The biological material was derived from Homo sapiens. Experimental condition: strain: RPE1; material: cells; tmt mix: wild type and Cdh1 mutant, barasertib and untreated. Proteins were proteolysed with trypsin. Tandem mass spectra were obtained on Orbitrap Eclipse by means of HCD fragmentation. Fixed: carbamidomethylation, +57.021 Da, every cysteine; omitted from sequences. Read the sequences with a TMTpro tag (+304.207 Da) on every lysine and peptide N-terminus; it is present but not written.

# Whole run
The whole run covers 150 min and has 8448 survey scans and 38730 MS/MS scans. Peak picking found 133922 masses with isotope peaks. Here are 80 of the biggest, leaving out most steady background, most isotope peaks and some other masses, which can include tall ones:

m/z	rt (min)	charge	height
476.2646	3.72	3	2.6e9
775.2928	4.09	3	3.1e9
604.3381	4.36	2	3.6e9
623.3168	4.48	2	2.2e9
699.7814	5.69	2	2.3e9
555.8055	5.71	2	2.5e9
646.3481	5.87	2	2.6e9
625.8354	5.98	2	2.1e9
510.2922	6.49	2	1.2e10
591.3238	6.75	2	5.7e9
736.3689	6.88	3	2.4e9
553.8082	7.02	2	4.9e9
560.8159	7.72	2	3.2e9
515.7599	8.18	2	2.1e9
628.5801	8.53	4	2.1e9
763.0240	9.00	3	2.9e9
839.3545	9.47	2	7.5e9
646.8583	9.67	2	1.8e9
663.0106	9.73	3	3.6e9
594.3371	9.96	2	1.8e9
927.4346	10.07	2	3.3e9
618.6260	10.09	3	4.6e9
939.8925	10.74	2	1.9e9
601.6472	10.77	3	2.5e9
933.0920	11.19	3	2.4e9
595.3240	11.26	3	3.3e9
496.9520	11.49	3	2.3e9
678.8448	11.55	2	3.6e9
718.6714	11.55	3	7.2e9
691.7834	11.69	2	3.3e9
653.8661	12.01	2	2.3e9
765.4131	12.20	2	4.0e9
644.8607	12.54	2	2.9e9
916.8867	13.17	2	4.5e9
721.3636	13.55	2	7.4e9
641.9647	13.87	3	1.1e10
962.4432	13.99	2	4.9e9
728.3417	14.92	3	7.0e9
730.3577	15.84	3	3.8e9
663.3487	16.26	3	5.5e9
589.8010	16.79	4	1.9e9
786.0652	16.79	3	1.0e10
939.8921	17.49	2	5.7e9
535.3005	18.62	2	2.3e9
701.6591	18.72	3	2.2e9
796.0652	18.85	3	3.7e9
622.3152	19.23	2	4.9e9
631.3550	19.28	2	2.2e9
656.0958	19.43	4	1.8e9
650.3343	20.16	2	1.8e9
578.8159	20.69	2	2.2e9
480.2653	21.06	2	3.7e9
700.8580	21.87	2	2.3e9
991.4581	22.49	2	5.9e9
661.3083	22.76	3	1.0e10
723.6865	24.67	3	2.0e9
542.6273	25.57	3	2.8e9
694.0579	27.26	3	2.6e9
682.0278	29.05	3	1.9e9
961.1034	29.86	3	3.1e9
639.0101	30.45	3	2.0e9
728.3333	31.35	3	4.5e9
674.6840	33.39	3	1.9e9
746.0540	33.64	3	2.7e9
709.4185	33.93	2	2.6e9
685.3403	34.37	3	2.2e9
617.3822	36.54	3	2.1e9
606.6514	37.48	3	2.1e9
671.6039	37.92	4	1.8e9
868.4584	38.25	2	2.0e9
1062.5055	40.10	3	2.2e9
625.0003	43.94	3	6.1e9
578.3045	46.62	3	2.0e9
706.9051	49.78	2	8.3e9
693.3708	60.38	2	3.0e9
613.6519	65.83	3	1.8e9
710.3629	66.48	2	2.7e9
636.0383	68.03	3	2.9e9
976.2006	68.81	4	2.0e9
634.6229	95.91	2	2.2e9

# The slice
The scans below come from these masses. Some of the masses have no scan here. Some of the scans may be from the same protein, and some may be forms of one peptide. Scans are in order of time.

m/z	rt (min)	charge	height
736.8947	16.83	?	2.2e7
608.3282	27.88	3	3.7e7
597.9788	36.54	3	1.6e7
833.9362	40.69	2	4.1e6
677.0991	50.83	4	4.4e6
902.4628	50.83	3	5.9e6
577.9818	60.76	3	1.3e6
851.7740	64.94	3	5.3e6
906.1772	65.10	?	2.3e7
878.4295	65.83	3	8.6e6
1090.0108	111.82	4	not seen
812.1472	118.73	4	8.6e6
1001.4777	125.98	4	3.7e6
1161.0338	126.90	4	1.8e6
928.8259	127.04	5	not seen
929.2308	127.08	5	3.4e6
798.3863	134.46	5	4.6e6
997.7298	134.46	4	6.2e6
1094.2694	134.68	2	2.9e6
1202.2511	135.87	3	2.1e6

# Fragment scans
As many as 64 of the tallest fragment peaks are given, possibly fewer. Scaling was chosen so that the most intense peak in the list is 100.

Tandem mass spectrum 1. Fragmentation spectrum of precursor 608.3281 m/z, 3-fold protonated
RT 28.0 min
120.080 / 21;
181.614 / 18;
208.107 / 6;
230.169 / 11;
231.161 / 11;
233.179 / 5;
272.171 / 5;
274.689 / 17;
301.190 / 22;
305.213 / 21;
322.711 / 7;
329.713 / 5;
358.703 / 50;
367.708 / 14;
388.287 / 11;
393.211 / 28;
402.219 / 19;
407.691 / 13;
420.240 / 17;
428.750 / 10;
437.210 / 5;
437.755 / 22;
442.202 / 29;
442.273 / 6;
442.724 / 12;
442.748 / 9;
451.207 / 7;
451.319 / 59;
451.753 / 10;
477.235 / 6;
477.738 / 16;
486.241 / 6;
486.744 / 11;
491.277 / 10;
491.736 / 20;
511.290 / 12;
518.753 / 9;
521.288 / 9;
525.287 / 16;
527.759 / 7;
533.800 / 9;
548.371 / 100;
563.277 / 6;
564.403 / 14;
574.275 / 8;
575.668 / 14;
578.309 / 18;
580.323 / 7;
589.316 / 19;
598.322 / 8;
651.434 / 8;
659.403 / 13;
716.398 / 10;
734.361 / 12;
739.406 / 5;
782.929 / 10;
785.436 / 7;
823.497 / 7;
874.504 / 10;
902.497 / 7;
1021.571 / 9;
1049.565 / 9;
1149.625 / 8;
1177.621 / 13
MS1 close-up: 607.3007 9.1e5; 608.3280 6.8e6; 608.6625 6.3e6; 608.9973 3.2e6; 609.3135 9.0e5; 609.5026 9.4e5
Labelled peaks:
120.080 Imm-F
231.161 b1^2
274.689 y2^2
301.190 b3-H3PO4^2
305.213 tag ion
358.703 b4-H3PO4^2
402.219 b5-H3PO4^2
407.691 b4^2
442.202 b5-H2O^2
451.207 b5^2
451.319 y1
451.753 b6-H3PO4^2
491.736 b6-H2O^2
525.287 b7-H3PO4^2
548.371 y2
574.275 b7^2
575.668 parent-H3PO4^3
589.316 b8-H3PO4^2
659.403 y3-NH3
716.398 b4-H3PO4
823.497 y4
902.497 b6-H3PO4
1049.565 b7-H3PO4
1177.621 b8-H3PO4
Possible sequences:
#1 RAS(ph)DSVFQPK [99%]
Protein: Protein prune homolog 2 (PRUNE2, Q8WUY3)

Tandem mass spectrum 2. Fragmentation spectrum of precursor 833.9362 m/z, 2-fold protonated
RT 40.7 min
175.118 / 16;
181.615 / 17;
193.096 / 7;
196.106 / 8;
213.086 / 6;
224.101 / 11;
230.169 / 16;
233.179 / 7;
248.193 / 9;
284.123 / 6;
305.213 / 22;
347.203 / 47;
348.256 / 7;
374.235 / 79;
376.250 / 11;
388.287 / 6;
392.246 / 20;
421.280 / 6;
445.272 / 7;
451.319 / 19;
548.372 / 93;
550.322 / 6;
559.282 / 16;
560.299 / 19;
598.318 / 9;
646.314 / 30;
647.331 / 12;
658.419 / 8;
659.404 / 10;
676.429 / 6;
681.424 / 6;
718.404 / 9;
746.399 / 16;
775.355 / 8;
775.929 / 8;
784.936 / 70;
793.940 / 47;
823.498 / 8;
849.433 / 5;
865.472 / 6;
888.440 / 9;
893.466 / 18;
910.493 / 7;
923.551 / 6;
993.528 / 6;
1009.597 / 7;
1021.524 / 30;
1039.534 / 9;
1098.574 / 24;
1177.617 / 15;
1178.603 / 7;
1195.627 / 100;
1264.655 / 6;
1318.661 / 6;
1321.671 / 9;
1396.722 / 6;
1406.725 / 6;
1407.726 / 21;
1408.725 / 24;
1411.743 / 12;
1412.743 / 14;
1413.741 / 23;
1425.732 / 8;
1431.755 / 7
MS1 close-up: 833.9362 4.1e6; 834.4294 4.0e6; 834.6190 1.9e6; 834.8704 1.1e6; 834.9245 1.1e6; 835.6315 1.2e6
Compared with scan 1, the neutral mass is about 156.10 Da lighter. The peaks in common include that scan's y1, y2 and y4.
Labelled peaks:
305.213 tag ion
348.256 a1
376.250 b1
445.272 b2-H3PO4
451.319 y1
548.372 y2
560.299 b3-H3PO4
646.314 y8^2
647.331 b4-H3PO4
658.419 y3-H2O
659.404 y3-NH3
676.429 y3
746.399 b5-H3PO4
823.498 y4
893.466 b6-H3PO4
1009.597 y6
1021.524 b7-H3PO4
Possible sequences:
#1 AS(ph)DSVFQPK [98%]
Protein: Protein prune homolog 2 (PRUNE2, Q8WUY3)

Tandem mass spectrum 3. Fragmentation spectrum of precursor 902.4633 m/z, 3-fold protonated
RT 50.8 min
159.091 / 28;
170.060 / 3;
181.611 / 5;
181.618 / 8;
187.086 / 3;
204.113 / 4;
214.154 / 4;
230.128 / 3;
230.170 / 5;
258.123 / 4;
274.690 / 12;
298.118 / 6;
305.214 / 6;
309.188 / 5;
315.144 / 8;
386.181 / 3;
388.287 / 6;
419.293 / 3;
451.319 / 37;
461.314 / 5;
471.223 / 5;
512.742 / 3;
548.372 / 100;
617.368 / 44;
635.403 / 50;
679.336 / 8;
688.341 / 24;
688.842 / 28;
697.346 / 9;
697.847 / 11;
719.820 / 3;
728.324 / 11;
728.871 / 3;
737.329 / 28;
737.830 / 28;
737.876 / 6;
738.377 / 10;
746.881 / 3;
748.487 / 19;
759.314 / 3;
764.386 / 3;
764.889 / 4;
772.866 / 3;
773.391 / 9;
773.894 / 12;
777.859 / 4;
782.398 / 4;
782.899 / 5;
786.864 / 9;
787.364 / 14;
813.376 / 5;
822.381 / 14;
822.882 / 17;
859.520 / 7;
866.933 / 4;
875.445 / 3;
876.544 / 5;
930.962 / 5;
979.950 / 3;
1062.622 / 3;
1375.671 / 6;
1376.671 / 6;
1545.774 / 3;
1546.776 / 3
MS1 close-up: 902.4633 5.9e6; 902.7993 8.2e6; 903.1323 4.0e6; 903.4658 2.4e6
Labelled peaks:
159.091 Imm-W
230.128 internal AW-CO
258.123 internal AW
274.690 y2^2
305.214 tag ion
309.188 b3-H3PO4^2
315.144 internal WQ
386.181 internal AWQ
451.319 y1
461.314 b1
471.223 b5^2
512.742 b6-H2O^2
548.372 y2
617.368 b3-H3PO4
635.403 y3
688.341 b11-H3PO4^2
688.842 b11-H3PO4^2+i
728.324 b11-H2O^2
737.329 b11^2
737.830 b11^2+i
737.876 b12-H3PO4^2
738.377 b12-H3PO4^2+i
748.487 y4
773.391 b13-H3PO4^2
773.894 b13-H3PO4^2+i
777.859 b12-H2O^2
786.864 b12^2
787.364 b12^2+i
813.376 b13-H2O^2
822.381 b13^2
822.882 b13^2+i
859.520 y5-NH3
876.544 y5
1062.622 y6
1375.671 b11-H3PO4
1376.671 b11-H3PO4+i
1545.774 b13-H3PO4
1546.776 b13-H3PO4+i
Possible sequences:
#1 RSS(ph)PETGTTGDVAWQISPK [85%]
#2 RS(ph)SPETGTTGDVAWQISPK [15%]
The fragments leave the site open.
Protein: Protein prune homolog 2 (PRUNE2, Q8WUY3)

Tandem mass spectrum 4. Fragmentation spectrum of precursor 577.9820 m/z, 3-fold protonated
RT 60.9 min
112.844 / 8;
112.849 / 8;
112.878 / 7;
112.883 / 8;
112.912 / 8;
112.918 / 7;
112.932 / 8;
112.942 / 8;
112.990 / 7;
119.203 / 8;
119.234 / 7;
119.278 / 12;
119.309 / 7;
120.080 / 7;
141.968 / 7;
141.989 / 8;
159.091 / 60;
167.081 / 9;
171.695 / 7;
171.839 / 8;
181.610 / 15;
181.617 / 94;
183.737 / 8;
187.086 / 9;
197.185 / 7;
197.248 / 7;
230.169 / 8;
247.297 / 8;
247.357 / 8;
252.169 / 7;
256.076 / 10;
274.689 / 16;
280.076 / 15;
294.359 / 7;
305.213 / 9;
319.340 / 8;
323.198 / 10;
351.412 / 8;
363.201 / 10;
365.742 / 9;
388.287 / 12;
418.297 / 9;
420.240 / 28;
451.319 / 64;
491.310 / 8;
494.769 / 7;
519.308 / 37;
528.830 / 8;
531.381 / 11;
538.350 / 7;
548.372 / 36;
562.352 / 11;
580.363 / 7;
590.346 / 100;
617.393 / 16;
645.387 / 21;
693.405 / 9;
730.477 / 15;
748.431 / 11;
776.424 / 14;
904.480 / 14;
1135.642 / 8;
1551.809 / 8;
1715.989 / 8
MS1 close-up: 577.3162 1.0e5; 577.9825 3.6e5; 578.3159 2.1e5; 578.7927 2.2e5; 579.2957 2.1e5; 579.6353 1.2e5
Compared with scan 3, the neutral mass is about 973.44 Da lighter. Recurring here: scan 3's y1, y2 and y2^2.
Labelled peaks:
159.091 Imm-W
274.689 y2^2
305.213 tag ion
365.742 y4-H3PO4^2
420.240 b1
451.319 y1
491.310 a2
519.308 b2
548.372 y2
562.352 a3
590.346 b3
617.393 y3-H3PO4
730.477 y4-H3PO4
748.431 a4
776.424 b4
904.480 b5
Possible sequences:
#1 DVAWQIS(ph)PK [99%]
Protein: Protein prune homolog 2 (PRUNE2, Q8WUY3)

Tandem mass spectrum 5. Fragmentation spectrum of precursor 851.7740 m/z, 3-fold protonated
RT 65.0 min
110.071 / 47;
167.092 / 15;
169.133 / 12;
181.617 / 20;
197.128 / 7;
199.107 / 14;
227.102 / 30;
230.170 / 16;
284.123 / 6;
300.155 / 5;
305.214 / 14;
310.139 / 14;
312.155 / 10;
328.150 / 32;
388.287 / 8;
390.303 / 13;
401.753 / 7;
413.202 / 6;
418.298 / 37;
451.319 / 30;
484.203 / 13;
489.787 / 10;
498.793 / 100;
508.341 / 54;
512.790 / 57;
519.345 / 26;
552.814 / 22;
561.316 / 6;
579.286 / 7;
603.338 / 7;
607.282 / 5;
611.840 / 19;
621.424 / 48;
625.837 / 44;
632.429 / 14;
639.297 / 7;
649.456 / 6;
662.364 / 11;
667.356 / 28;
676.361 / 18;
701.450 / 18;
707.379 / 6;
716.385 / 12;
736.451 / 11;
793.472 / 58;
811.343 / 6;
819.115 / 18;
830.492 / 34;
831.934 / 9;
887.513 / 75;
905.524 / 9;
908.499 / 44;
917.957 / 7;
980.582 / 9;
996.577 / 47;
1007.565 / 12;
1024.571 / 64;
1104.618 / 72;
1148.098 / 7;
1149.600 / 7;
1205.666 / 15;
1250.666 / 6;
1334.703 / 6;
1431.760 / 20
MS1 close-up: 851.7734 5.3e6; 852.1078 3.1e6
Labelled peaks:
110.071 Imm-H
169.133 internal PV-CO
197.128 internal PV
199.107 internal TP
227.102 internal PE
305.214 tag ion
310.139 internal PET-H2O
312.155 internal PVD
328.150 internal PET
390.303 a1
413.202 internal TPVD
418.298 b1
451.319 y1
484.203 internal PVDGD
508.341 y2
512.790 b7-H3PO4^2
519.345 b2
552.814 y8^2
561.316 b8-H3PO4^2
603.338 y9^2
621.424 y3
625.837 b9-H3PO4^2
632.429 b3
639.297 internal PETPVD
676.361 b10-H3PO4^2
701.450 b4-H3PO4
707.379 y11-H2O^2
716.385 y11^2
736.451 y4
793.472 y5
819.115 parent-H3PO4^3
830.492 b5-H3PO4
831.934 b13-H3PO4^2
887.513 b6-H3PO4
908.499 y6
917.957 b15-H3PO4^2
1007.565 y7
1024.571 b7-H3PO4
1104.618 y8
1205.666 y9
1250.666 b9-H3PO4
1334.703 y10
1431.760 y11
Possible sequences:
#1 LTLS(ph)EGHPETPVDGDLGK [99%]
Protein: Protein prune homolog 2 (PRUNE2, Q8WUY3)

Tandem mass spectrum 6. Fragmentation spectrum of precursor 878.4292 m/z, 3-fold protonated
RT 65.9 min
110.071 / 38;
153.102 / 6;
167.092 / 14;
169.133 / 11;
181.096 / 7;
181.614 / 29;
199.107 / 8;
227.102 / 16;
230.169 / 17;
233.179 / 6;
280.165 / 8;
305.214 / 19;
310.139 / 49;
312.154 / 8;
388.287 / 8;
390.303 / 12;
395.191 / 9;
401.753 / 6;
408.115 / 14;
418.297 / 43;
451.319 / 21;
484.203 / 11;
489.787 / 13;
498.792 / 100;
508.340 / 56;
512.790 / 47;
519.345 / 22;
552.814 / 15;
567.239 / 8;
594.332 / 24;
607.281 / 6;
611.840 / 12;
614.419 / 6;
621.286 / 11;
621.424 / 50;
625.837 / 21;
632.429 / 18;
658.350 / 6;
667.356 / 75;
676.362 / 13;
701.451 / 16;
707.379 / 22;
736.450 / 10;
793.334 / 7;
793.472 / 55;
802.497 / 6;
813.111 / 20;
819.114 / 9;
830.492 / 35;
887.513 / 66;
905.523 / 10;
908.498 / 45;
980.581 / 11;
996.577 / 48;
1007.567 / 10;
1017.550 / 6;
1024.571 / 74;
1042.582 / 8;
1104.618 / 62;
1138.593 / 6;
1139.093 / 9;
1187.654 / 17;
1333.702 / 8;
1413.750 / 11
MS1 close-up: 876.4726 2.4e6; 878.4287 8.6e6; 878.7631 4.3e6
Relative to scan 5, this peptide measures about 79.97 Da heavier. Shared peaks include that scan's y2, y3, y4, y5, y6, y7, y8 and y8^2.
Labelled peaks:
110.071 Imm-H
199.107 internal PE-CO
227.102 internal PE
305.214 tag ion
312.154 internal PVD
390.303 a1
408.115 internal PET(ph)
418.297 b1
451.319 y1
484.203 internal PVDGD
508.340 y2
512.790 b7-H3PO4^2
519.345 b2
552.814 y8^2
594.332 y9-H3PO4^2
614.419 b3-H2O
621.424 y3
625.837 b9-H3PO4^2
632.429 b3
701.451 b4-H3PO4
707.379 y11-H3PO4^2
736.450 y4
793.472 y5
830.492 b5-H3PO4
887.513 b6-H3PO4
908.498 y6
1007.567 y7
1024.571 b7-H3PO4
1104.618 y8
1187.654 y9-H3PO4
1413.750 y11-H3PO4
Possible sequences:
#1 LTLS(ph)EGHPET(ph)PVDGDLGK [99%]
Protein: Protein prune homolog 2 (PRUNE2, Q8WUY3)

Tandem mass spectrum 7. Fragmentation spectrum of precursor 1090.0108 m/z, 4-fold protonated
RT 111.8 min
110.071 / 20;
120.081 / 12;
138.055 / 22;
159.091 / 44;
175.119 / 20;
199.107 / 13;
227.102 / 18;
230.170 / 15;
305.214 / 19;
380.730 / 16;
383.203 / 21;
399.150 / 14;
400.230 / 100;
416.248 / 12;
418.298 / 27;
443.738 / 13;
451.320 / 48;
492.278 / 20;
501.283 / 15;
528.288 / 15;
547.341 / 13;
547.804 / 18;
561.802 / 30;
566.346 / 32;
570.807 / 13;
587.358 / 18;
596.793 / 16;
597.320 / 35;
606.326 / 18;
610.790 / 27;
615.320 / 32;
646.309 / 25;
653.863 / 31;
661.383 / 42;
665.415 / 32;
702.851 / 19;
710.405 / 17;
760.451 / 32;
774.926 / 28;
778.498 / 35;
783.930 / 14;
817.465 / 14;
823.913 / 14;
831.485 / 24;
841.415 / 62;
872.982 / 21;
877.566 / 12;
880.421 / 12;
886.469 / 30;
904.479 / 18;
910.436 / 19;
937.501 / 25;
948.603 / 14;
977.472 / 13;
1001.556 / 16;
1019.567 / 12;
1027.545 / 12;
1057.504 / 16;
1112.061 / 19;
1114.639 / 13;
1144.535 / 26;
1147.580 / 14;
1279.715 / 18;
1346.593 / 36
Labelled peaks:
110.071 Imm-H
120.081 Imm-F
159.091 Imm-W
175.119 y1
199.107 internal PT
227.102 internal EP
305.214 tag ion
383.203 y4-NH3
399.150 internal PEGD
400.230 y4
418.298 b1
528.288 y5
547.341 b2
615.320 y6
661.383 b3
760.451 b4
831.485 b5
841.415 y8
872.982 b13^2
910.436 y9-H3PO4
937.501 b14^2
1001.556 b7-H2O
1019.567 b7
1027.545 b16-H2O^2
1057.504 y10-H3PO4
1114.639 b8-H2O
1144.535 y11-H3PO4
1279.715 b9
1346.593 y13-H3PO4
Possible sequences:
#1 IENVATSIFVTHQEPTPEGDGSWISDSFS(ph)PESQPGAR [99%]
Protein: Protein prune homolog 2 (PRUNE2, Q8WUY3)

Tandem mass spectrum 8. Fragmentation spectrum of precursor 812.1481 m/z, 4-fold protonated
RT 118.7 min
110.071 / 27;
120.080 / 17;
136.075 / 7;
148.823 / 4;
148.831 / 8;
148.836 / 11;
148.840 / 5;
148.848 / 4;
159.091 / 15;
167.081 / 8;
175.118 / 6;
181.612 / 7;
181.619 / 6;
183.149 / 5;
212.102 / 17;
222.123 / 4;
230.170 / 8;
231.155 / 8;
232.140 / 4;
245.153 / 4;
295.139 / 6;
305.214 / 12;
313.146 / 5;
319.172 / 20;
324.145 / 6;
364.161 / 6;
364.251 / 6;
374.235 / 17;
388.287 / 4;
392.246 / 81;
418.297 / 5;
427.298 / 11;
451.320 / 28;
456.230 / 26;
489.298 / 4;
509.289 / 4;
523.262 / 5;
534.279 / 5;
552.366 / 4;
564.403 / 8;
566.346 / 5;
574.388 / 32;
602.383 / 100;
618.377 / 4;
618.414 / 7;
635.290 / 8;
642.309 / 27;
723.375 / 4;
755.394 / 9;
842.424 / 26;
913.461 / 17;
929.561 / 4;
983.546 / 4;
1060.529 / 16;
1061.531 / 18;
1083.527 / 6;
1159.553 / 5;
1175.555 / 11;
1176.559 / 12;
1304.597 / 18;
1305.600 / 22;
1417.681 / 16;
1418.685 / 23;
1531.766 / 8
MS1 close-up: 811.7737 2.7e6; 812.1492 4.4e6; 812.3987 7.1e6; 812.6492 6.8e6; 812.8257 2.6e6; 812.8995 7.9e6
Labelled peaks:
110.071 Imm-H
120.080 Imm-F
159.091 Imm-W
175.118 y1
212.102 internal PN
232.140 y2
305.214 tag ion
313.146 y5-NH3^2
319.172 y3
324.145 internal WH
364.251 a1
392.246 b1
456.230 y4
489.298 b2
574.388 a3
602.383 b3
635.290 internal PQGTNH
642.309 y5
755.394 y6
842.424 y7
913.461 y8
983.546 b7-H3PO4
1060.529 y9
1061.531 y9+i
1175.555 y10
1176.559 y10+i
1304.597 y11
1305.600 y11+i
1417.681 y12
1418.685 y12+i
Possible sequences:
#1 SPLPNTS(ph)PQGTNHLIEDFASLWHSGR [80%]
#2 SPLPNT(ph)SPQGTNHLIEDFASLWHSGR [15%]
#3 SPLPNTSPQGT(ph)NHLIEDFASLWHSGR [5%]
The fragments leave the site open.
Protein: Protein prune homolog 2 (PRUNE2, Q8WUY3)

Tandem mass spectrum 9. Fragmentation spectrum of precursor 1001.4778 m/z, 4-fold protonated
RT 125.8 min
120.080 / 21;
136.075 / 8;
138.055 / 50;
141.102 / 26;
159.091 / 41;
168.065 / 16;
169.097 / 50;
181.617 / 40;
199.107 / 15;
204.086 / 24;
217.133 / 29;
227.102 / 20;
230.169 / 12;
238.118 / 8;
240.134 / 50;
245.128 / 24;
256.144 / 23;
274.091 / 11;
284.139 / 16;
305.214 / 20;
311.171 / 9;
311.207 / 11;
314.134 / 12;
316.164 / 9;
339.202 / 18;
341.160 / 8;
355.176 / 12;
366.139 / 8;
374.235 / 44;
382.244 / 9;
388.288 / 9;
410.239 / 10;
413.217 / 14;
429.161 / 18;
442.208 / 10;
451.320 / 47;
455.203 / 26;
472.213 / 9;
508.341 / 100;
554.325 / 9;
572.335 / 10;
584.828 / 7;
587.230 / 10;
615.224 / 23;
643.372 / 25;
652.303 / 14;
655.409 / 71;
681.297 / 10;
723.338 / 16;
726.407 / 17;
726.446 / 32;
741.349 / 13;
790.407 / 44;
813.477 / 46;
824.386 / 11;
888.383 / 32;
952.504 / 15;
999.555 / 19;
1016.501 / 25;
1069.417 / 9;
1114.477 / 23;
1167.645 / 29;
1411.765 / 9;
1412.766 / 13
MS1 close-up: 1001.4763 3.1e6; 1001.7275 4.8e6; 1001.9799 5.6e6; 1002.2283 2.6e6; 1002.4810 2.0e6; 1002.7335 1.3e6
Labelled peaks:
120.080 Imm-F
141.102 internal PA-CO
159.091 Imm-W
169.097 internal PA
199.107 internal PT
217.133 internal PF-CO
227.102 internal PE
240.134 internal PAA
245.128 internal PF
256.144 internal PW-CO
284.139 internal PW
305.214 tag ion
314.134 internal PTD
316.164 internal APF
339.202 internal PAAV
341.160 internal PWG
355.176 internal PAW
410.239 internal PAAVA
413.217 internal APFP
429.161 internal PTDD
442.208 internal PAWS
451.320 y1
455.203 internal PWGN
472.213 b1
508.341 y2
572.335 b3-H3PO4
615.224 internal PTDDGE
643.372 b4-H3PO4
652.303 b3-H2O
655.409 y3
681.297 internal PEPWGN
723.338 b4-H2O
726.446 y4
741.349 b4
790.407 b5-H3PO4
813.477 y5
824.386 b5-CH4SO
888.383 b5
999.555 y6
1016.501 b7-H3PO4
1114.477 b7
1167.645 y8
1411.765 y10
1412.766 y10+i
Possible sequences:
#1 S(ph)PTAM(ox)PEPWGNPTDDGEPAAVAPFPAWSAFGK [90%]
Protein: Protein prune homolog 2 (PRUNE2, Q8WUY3)

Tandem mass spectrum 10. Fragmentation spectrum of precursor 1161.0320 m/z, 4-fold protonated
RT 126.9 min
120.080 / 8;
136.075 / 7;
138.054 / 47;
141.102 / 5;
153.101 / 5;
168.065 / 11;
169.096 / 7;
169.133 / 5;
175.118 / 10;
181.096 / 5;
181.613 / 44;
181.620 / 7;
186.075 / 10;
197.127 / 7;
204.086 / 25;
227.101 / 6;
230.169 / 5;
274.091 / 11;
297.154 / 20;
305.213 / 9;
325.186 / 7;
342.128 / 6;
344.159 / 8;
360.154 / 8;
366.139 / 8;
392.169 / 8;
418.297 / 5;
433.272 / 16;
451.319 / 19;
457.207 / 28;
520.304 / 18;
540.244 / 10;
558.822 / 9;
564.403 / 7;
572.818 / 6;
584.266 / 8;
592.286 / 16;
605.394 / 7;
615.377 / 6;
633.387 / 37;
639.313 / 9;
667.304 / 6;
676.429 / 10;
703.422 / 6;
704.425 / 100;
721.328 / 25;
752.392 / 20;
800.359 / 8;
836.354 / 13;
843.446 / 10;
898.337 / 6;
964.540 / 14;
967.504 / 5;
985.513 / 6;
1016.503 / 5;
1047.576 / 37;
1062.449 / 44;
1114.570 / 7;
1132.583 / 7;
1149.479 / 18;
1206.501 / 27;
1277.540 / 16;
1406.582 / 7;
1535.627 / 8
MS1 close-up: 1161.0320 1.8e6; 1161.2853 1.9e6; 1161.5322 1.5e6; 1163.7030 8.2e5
Labelled peaks:
120.080 Imm-F
136.075 Imm-Y
141.102 internal AP-CO
169.096 internal AP
175.118 y1
227.101 internal EP
297.154 internal PAQ
305.213 tag ion
342.128 internal PED
360.154 internal PFD
392.169 y3
433.272 b1
457.207 internal PPFD
520.304 b2
584.266 internal PAQSAE
592.286 y5
605.394 a3
615.377 b3-H2O
633.387 b3
676.429 a4
704.425 b4
721.328 y6
836.354 y7
964.540 b6
1047.576 b7-H3PO4
1062.449 y9
1149.479 y10
1206.501 y11
1277.540 y12
1406.582 y13
1535.627 y14
Possible sequences:
#1 QSLAPYT(ph)PPFDLSYLTEPAQSAETIEEAGSPEDESLGCR picked at isotope +1 [90%]
Protein: Protein prune homolog 2 (PRUNE2, Q8WUY3)

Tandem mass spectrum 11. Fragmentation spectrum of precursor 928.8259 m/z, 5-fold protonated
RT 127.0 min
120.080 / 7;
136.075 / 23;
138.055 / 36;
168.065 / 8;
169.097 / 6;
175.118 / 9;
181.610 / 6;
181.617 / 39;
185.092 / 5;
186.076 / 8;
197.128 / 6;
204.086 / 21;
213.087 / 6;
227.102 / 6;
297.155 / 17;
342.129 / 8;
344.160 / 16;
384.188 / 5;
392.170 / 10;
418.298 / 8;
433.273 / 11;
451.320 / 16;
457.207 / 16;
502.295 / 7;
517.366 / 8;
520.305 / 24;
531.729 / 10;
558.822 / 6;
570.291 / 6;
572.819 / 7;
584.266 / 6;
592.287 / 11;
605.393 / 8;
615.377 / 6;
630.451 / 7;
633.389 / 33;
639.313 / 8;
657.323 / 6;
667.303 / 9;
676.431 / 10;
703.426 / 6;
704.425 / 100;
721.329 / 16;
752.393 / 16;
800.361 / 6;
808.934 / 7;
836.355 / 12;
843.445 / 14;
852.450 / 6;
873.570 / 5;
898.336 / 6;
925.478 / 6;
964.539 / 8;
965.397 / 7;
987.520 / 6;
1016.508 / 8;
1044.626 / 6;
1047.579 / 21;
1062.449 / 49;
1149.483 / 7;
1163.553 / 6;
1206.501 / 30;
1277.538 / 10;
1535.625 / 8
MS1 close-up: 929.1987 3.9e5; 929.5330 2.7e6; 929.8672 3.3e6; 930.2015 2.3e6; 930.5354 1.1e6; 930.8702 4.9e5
Labelled peaks:
120.080 Imm-F
136.075 Imm-Y
169.097 internal AP
175.118 y1
185.092 internal SP
227.102 internal EP
297.155 internal PAQ
342.129 internal PED
384.188 internal PAQS
392.170 y3
433.273 b1
457.207 internal PPFD
502.295 b2-H2O
520.305 b2
531.729 y9^2
570.291 internal PPFDL
584.266 internal PAQSAE
592.287 y5
605.393 a3
615.377 b3-H2O
633.389 b3
657.323 internal PPFDLS
676.431 a4
704.425 b4
721.329 y6
836.355 y7
964.539 b6
965.397 y8
1047.579 b7-H3PO4
1062.449 y9
1149.483 y10
1206.501 y11
1277.538 y12
1535.625 y14
Possible sequences:
#1 QSLAPYT(ph)PPFDLSYLTEPAQSAETIEEAGSPEDESLGCR [90%]
Protein: Protein prune homolog 2 (PRUNE2, Q8WUY3)

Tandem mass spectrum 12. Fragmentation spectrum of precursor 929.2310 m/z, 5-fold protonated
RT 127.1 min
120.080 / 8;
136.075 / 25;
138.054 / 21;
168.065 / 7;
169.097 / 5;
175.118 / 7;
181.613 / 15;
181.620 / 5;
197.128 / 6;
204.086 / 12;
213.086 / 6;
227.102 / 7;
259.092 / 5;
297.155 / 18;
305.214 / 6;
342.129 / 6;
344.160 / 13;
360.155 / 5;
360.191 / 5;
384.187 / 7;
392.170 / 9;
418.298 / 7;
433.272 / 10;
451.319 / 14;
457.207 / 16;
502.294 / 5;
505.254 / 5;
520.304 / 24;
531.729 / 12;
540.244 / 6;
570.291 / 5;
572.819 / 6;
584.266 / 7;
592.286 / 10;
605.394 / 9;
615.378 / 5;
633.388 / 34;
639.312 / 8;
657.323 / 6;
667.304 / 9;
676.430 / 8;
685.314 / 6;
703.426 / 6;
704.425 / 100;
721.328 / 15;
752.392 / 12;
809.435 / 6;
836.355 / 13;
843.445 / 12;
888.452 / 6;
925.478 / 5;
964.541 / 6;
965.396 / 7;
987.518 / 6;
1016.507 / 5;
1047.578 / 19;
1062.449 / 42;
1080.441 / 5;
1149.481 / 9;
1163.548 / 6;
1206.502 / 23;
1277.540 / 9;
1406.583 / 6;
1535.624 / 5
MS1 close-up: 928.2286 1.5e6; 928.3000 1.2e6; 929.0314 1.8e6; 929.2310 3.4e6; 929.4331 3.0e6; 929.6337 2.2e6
Labelled peaks:
120.080 Imm-F
136.075 Imm-Y
169.097 internal AP
175.118 y1
227.102 internal EP
259.092 internal EE
297.155 internal PAQ
305.214 tag ion
342.129 internal PED
360.155 internal PFD
384.187 internal PAQS
392.170 y3
433.272 b1
457.207 internal PPFD
502.294 b2-H2O
505.254 y4
520.304 b2
531.729 y9^2
570.291 internal PPFDL
584.266 internal PAQSAE
592.286 y5
605.394 a3
615.378 b3-H2O
633.388 b3
657.323 internal PPFDLS
676.430 a4
704.425 b4
721.328 y6
836.355 y7
964.541 b6
965.396 y8
1047.578 b7-H3PO4
1062.449 y9
1149.481 y10
1206.502 y11
1277.540 y12
1406.583 y13
1535.624 y14
Possible sequences:
#1 QSLAPYT(ph)PPFDLSYLTEPAQSAETIEEAGSPEDESLGCR picked at isotope +2 [98%]
Protein: Protein prune homolog 2 (PRUNE2, Q8WUY3)

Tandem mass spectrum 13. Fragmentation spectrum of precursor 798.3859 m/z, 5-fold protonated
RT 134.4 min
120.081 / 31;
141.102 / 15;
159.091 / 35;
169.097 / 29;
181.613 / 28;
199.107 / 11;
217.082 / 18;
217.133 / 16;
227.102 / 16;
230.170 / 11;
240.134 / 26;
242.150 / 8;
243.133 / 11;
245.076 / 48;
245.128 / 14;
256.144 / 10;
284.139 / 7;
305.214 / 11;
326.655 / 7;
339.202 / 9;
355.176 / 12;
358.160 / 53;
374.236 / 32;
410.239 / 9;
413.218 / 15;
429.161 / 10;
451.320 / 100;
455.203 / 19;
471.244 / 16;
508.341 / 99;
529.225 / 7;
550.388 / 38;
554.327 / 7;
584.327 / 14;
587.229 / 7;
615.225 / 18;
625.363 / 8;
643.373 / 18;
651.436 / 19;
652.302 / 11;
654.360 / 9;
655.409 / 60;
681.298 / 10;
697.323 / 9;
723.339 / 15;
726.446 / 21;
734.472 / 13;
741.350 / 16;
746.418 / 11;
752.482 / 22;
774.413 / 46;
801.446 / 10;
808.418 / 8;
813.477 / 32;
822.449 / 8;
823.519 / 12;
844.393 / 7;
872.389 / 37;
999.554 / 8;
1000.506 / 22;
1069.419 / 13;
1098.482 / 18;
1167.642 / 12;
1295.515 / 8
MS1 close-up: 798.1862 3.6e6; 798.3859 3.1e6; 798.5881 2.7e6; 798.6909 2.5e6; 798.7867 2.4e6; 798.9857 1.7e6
Labelled peaks:
120.081 Imm-F
141.102 internal PA-CO
159.091 Imm-W
169.097 internal PA
199.107 internal PT
217.082 internal TD
217.133 internal PF-CO
227.102 internal PE
240.134 internal PAA
242.150 internal AAV
245.128 internal PF
256.144 internal PW-CO
284.139 internal PW
305.214 tag ion
339.202 internal PAAV
355.176 internal PAW
410.239 internal PAAVA
413.218 internal APFP
429.161 internal PTDD
451.320 y1
455.203 internal PWGN
508.341 y2
584.327 y8^2
615.225 internal PTDDGE
643.373 b4-H3PO4
652.302 b3-H2O
655.409 y3
681.298 internal PEPWGN
723.339 b4-H2O
726.446 y4
741.350 b4
774.413 b5-H3PO4
813.477 y5
844.393 a5
872.389 b5
999.554 y6
1000.506 b7-H3PO4
1098.482 b7
1167.642 y8
Possible sequences:
#1 S(ph)PTAMPEPWGNPTDDGEPAAVAPFPAWSAFGK picked at isotope +1 [90%]
Protein: Protein prune homolog 2 (PRUNE2, Q8WUY3)

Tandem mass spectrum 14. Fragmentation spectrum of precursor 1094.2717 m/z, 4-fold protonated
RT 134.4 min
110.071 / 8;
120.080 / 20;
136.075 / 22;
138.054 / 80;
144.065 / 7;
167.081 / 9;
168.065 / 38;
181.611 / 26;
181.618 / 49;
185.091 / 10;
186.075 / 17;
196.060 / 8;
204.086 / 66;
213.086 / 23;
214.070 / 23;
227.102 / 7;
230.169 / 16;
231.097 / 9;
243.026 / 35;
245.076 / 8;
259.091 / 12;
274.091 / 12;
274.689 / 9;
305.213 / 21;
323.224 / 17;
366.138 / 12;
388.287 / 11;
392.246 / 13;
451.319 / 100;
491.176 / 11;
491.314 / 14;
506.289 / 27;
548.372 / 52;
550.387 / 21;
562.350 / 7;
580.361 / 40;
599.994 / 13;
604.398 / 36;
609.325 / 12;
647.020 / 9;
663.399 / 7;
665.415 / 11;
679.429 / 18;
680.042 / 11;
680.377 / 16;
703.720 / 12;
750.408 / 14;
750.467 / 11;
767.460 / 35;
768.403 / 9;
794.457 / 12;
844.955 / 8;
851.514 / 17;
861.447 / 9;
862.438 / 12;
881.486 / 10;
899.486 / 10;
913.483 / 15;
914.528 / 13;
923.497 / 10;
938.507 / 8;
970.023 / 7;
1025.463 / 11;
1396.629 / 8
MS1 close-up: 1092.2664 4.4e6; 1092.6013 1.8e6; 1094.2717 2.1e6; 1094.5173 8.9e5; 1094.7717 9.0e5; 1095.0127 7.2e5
Labelled peaks:
120.080 Imm-F
305.213 tag ion
392.246 b1
451.319 y1
506.289 b2
562.350 y2-H2O
580.361 y2
679.429 y3
750.408 b4
750.467 y4
851.514 y5
938.507 y14-H2O^2
1025.463 b6
Possible sequences:
#1 SNPFCDNQQSS(ph)PDPWTFSPLTETEMQITAVEK picked at isotope +1 [35%]
#2 SNPFCDNQQSSPDPWTFS(ph)PLTETEMQITAVEK picked at isotope +1 [20%]
#3 SNPFCDNQQS(ph)SPDPWTFSPLTETEMQITAVEK picked at isotope +1 [10%]
#4 SNPFCDNQQSSPDPWTFSPLT(ph)ETEMQITAVEK picked at isotope +1 [10%]
The fragments leave the site open.
Protein: Protein prune homolog 2 (PRUNE2, Q8WUY3), if the peptide is right

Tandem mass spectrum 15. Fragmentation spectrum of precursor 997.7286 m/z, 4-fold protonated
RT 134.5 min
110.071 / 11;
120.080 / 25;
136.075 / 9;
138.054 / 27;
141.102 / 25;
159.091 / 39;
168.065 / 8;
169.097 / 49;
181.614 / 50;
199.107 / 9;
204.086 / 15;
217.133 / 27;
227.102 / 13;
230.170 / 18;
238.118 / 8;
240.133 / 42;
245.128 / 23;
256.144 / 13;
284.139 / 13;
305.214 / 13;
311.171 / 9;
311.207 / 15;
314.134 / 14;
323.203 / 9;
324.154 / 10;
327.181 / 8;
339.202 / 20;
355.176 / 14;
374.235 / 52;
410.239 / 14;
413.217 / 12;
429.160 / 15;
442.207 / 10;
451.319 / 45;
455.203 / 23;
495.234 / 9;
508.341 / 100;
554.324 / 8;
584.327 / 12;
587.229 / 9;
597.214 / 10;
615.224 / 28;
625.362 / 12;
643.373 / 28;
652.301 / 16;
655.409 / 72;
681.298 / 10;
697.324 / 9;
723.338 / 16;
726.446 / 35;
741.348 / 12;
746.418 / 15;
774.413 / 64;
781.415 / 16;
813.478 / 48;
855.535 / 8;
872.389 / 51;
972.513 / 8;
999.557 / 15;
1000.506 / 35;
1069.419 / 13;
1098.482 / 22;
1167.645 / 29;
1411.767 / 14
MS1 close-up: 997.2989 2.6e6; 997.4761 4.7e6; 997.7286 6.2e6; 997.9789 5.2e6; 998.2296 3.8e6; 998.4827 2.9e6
Labelled peaks:
120.080 Imm-F
141.102 internal PA-CO
159.091 Imm-W
169.097 internal PA
199.107 internal PT
217.133 internal PF-CO
227.102 internal PE
240.133 internal PAA
245.128 internal PF
256.144 internal PW-CO
284.139 internal PW
305.214 tag ion
314.134 internal PTD
324.154 internal PEP
339.202 internal PAAV
355.176 internal PAW
410.239 internal PAAVA
413.217 internal APFP
429.160 internal PTDD
442.207 internal PAWS
451.319 y1
455.203 internal PWGN
508.341 y2
584.327 y8^2
615.224 internal PTDDGE
643.373 b4-H3PO4
652.301 b3-H2O
655.409 y3
681.298 internal PEPWGN
723.338 b4-H2O
726.446 y4
741.348 b4
774.413 b5-H3PO4
813.478 y5
872.389 b5
999.557 y6
1000.506 b7-H3PO4
1098.482 b7
1167.645 y8
1411.767 y10
Possible sequences:
#1 S(ph)PTAMPEPWGNPTDDGEPAAVAPFPAWSAFGK picked at isotope +1 [85%]
Protein: Protein prune homolog 2 (PRUNE2, Q8WUY3)

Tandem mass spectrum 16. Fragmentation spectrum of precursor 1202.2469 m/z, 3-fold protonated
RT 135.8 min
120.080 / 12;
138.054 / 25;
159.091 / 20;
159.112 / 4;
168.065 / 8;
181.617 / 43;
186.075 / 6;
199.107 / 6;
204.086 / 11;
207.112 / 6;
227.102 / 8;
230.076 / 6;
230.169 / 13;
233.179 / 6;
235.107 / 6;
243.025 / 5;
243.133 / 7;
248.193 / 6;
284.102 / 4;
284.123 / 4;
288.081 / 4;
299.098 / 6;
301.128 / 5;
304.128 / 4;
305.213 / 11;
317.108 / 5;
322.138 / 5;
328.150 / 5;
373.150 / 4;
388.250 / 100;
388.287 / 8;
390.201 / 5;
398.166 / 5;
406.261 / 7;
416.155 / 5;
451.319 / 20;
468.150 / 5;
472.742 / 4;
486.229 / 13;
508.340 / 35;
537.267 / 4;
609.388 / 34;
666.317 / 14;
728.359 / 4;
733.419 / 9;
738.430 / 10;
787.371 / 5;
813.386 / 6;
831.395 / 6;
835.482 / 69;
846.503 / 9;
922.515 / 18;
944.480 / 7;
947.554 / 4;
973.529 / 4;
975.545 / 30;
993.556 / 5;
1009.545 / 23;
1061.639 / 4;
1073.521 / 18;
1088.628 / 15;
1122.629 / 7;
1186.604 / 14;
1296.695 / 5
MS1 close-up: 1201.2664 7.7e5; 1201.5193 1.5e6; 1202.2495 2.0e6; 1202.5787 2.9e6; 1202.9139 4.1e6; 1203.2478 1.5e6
Labelled peaks:
120.080 Imm-F
159.091 Imm-W
199.107 internal PT
207.112 internal SF-CO
227.102 internal PE
230.076 internal ND
235.107 internal SF
243.133 internal LE
288.081 internal DGD
299.098 internal NDS-H2O
301.128 internal WN
304.128 internal SFS-H2O
305.213 tag ion
317.108 internal NDS
322.138 internal SFS
328.150 internal PET
390.201 internal FLE
416.155 internal WND
451.319 y1
486.229 b1
508.340 y2
609.388 y3
666.317 b3-H2O
733.419 b4-H3PO4
738.430 y4
813.386 b4-H2O
831.395 b4
835.482 y5
846.503 b5-H3PO4
922.515 y6
944.480 b5
975.545 b6-H3PO4
1009.545 y7
1073.521 b6
1088.628 b7-H3PO4
1122.629 y8
1186.604 b7
1296.695 y10
Possible sequences:
#1 T(ph)PTFLEIWNDSVDGDSFSSLSSPETGK [98%]
Protein: Protein prune homolog 2 (PRUNE2, Q8WUY3)

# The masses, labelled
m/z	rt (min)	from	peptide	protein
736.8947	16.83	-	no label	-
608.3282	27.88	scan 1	RAS(ph)DSVFQPK	PRUNE2
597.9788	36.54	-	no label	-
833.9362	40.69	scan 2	AS(ph)DSVFQPK	PRUNE2
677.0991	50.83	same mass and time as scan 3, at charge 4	RSS(ph)PETGTTGDVAWQISPK (site uncertain)	PRUNE2
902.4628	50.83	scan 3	RSS(ph)PETGTTGDVAWQISPK (site uncertain)	PRUNE2
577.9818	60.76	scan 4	DVAWQIS(ph)PK	PRUNE2
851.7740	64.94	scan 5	LTLS(ph)EGHPETPVDGDLGK	PRUNE2
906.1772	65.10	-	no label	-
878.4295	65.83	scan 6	LTLS(ph)EGHPET(ph)PVDGDLGK	PRUNE2
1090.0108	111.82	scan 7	IENVATSIFVTHQEPTPEGDGSWISDSFS(ph)PESQPGAR	PRUNE2
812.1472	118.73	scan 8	SPLPNTS(ph)PQGTNHLIEDFASLWHSGR (site uncertain)	PRUNE2
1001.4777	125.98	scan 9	S(ph)PTAM(ox)PEPWGNPTDDGEPAAVAPFPAWSAFGK	PRUNE2
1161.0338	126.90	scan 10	QSLAPYT(ph)PPFDLSYLTEPAQSAETIEEAGSPEDESLGCR picked at isotope +1	PRUNE2
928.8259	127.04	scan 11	QSLAPYT(ph)PPFDLSYLTEPAQSAETIEEAGSPEDESLGCR	PRUNE2
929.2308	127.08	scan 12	QSLAPYT(ph)PPFDLSYLTEPAQSAETIEEAGSPEDESLGCR picked at isotope +2	PRUNE2
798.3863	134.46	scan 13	S(ph)PTAMPEPWGNPTDDGEPAAVAPFPAWSAFGK picked at isotope +1	PRUNE2
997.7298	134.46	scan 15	S(ph)PTAMPEPWGNPTDDGEPAAVAPFPAWSAFGK picked at isotope +1	PRUNE2
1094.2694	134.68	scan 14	SNPFCDNQQSS(ph)PDPWTFSPLTETEMQITAVEK picked at isotope +1 (only a guess)	PRUNE2, if the peptide is right
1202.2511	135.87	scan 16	T(ph)PTFLEIWNDSVDGDSFSSLSSPETGK	PRUNE2

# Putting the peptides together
- Scans 1, 2, 3, 4, 5, 6, 7, 8, 9, 10, 11, 12, 13, 15 and 16: 10 peptides of Protein prune homolog 2 (PRUNE2, Q8WUY3). These scans cover residues 697-706, 748-805, 1618-1644, 1787-1805, 2228-2264, 2322-2339 and 2387-2425 of its 3088 residues. Scan 14 may belong here too.